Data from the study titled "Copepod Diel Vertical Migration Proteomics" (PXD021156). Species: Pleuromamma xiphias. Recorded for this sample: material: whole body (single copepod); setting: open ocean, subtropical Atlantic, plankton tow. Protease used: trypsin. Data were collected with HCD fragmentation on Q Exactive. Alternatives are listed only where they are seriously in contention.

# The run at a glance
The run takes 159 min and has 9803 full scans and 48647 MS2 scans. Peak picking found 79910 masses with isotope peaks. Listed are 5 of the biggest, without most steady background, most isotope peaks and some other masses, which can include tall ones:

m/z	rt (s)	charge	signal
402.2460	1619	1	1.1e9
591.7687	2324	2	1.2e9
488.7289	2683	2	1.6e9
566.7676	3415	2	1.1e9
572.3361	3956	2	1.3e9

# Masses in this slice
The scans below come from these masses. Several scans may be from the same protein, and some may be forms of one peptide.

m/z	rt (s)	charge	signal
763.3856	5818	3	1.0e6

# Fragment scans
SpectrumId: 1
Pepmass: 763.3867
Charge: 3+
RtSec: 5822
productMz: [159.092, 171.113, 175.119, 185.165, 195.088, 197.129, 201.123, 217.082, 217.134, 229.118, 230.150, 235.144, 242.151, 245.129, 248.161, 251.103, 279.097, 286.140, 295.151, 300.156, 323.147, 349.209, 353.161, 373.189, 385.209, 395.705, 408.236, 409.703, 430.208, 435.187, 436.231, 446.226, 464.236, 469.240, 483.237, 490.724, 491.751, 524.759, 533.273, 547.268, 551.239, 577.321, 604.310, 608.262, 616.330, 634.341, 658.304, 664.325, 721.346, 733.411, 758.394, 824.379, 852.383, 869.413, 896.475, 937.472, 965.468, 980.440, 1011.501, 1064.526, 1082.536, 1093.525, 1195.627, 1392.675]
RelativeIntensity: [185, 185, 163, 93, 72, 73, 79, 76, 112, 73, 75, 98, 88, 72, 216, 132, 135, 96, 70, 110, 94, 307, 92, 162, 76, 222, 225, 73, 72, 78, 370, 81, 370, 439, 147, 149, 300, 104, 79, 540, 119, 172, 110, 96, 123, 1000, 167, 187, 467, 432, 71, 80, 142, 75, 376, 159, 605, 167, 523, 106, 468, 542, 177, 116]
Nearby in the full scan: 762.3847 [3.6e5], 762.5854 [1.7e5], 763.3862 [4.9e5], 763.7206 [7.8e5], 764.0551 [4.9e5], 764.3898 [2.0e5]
Interpreted peaks: none made
Ranked matches: no confident match

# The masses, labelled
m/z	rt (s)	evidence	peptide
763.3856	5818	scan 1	no label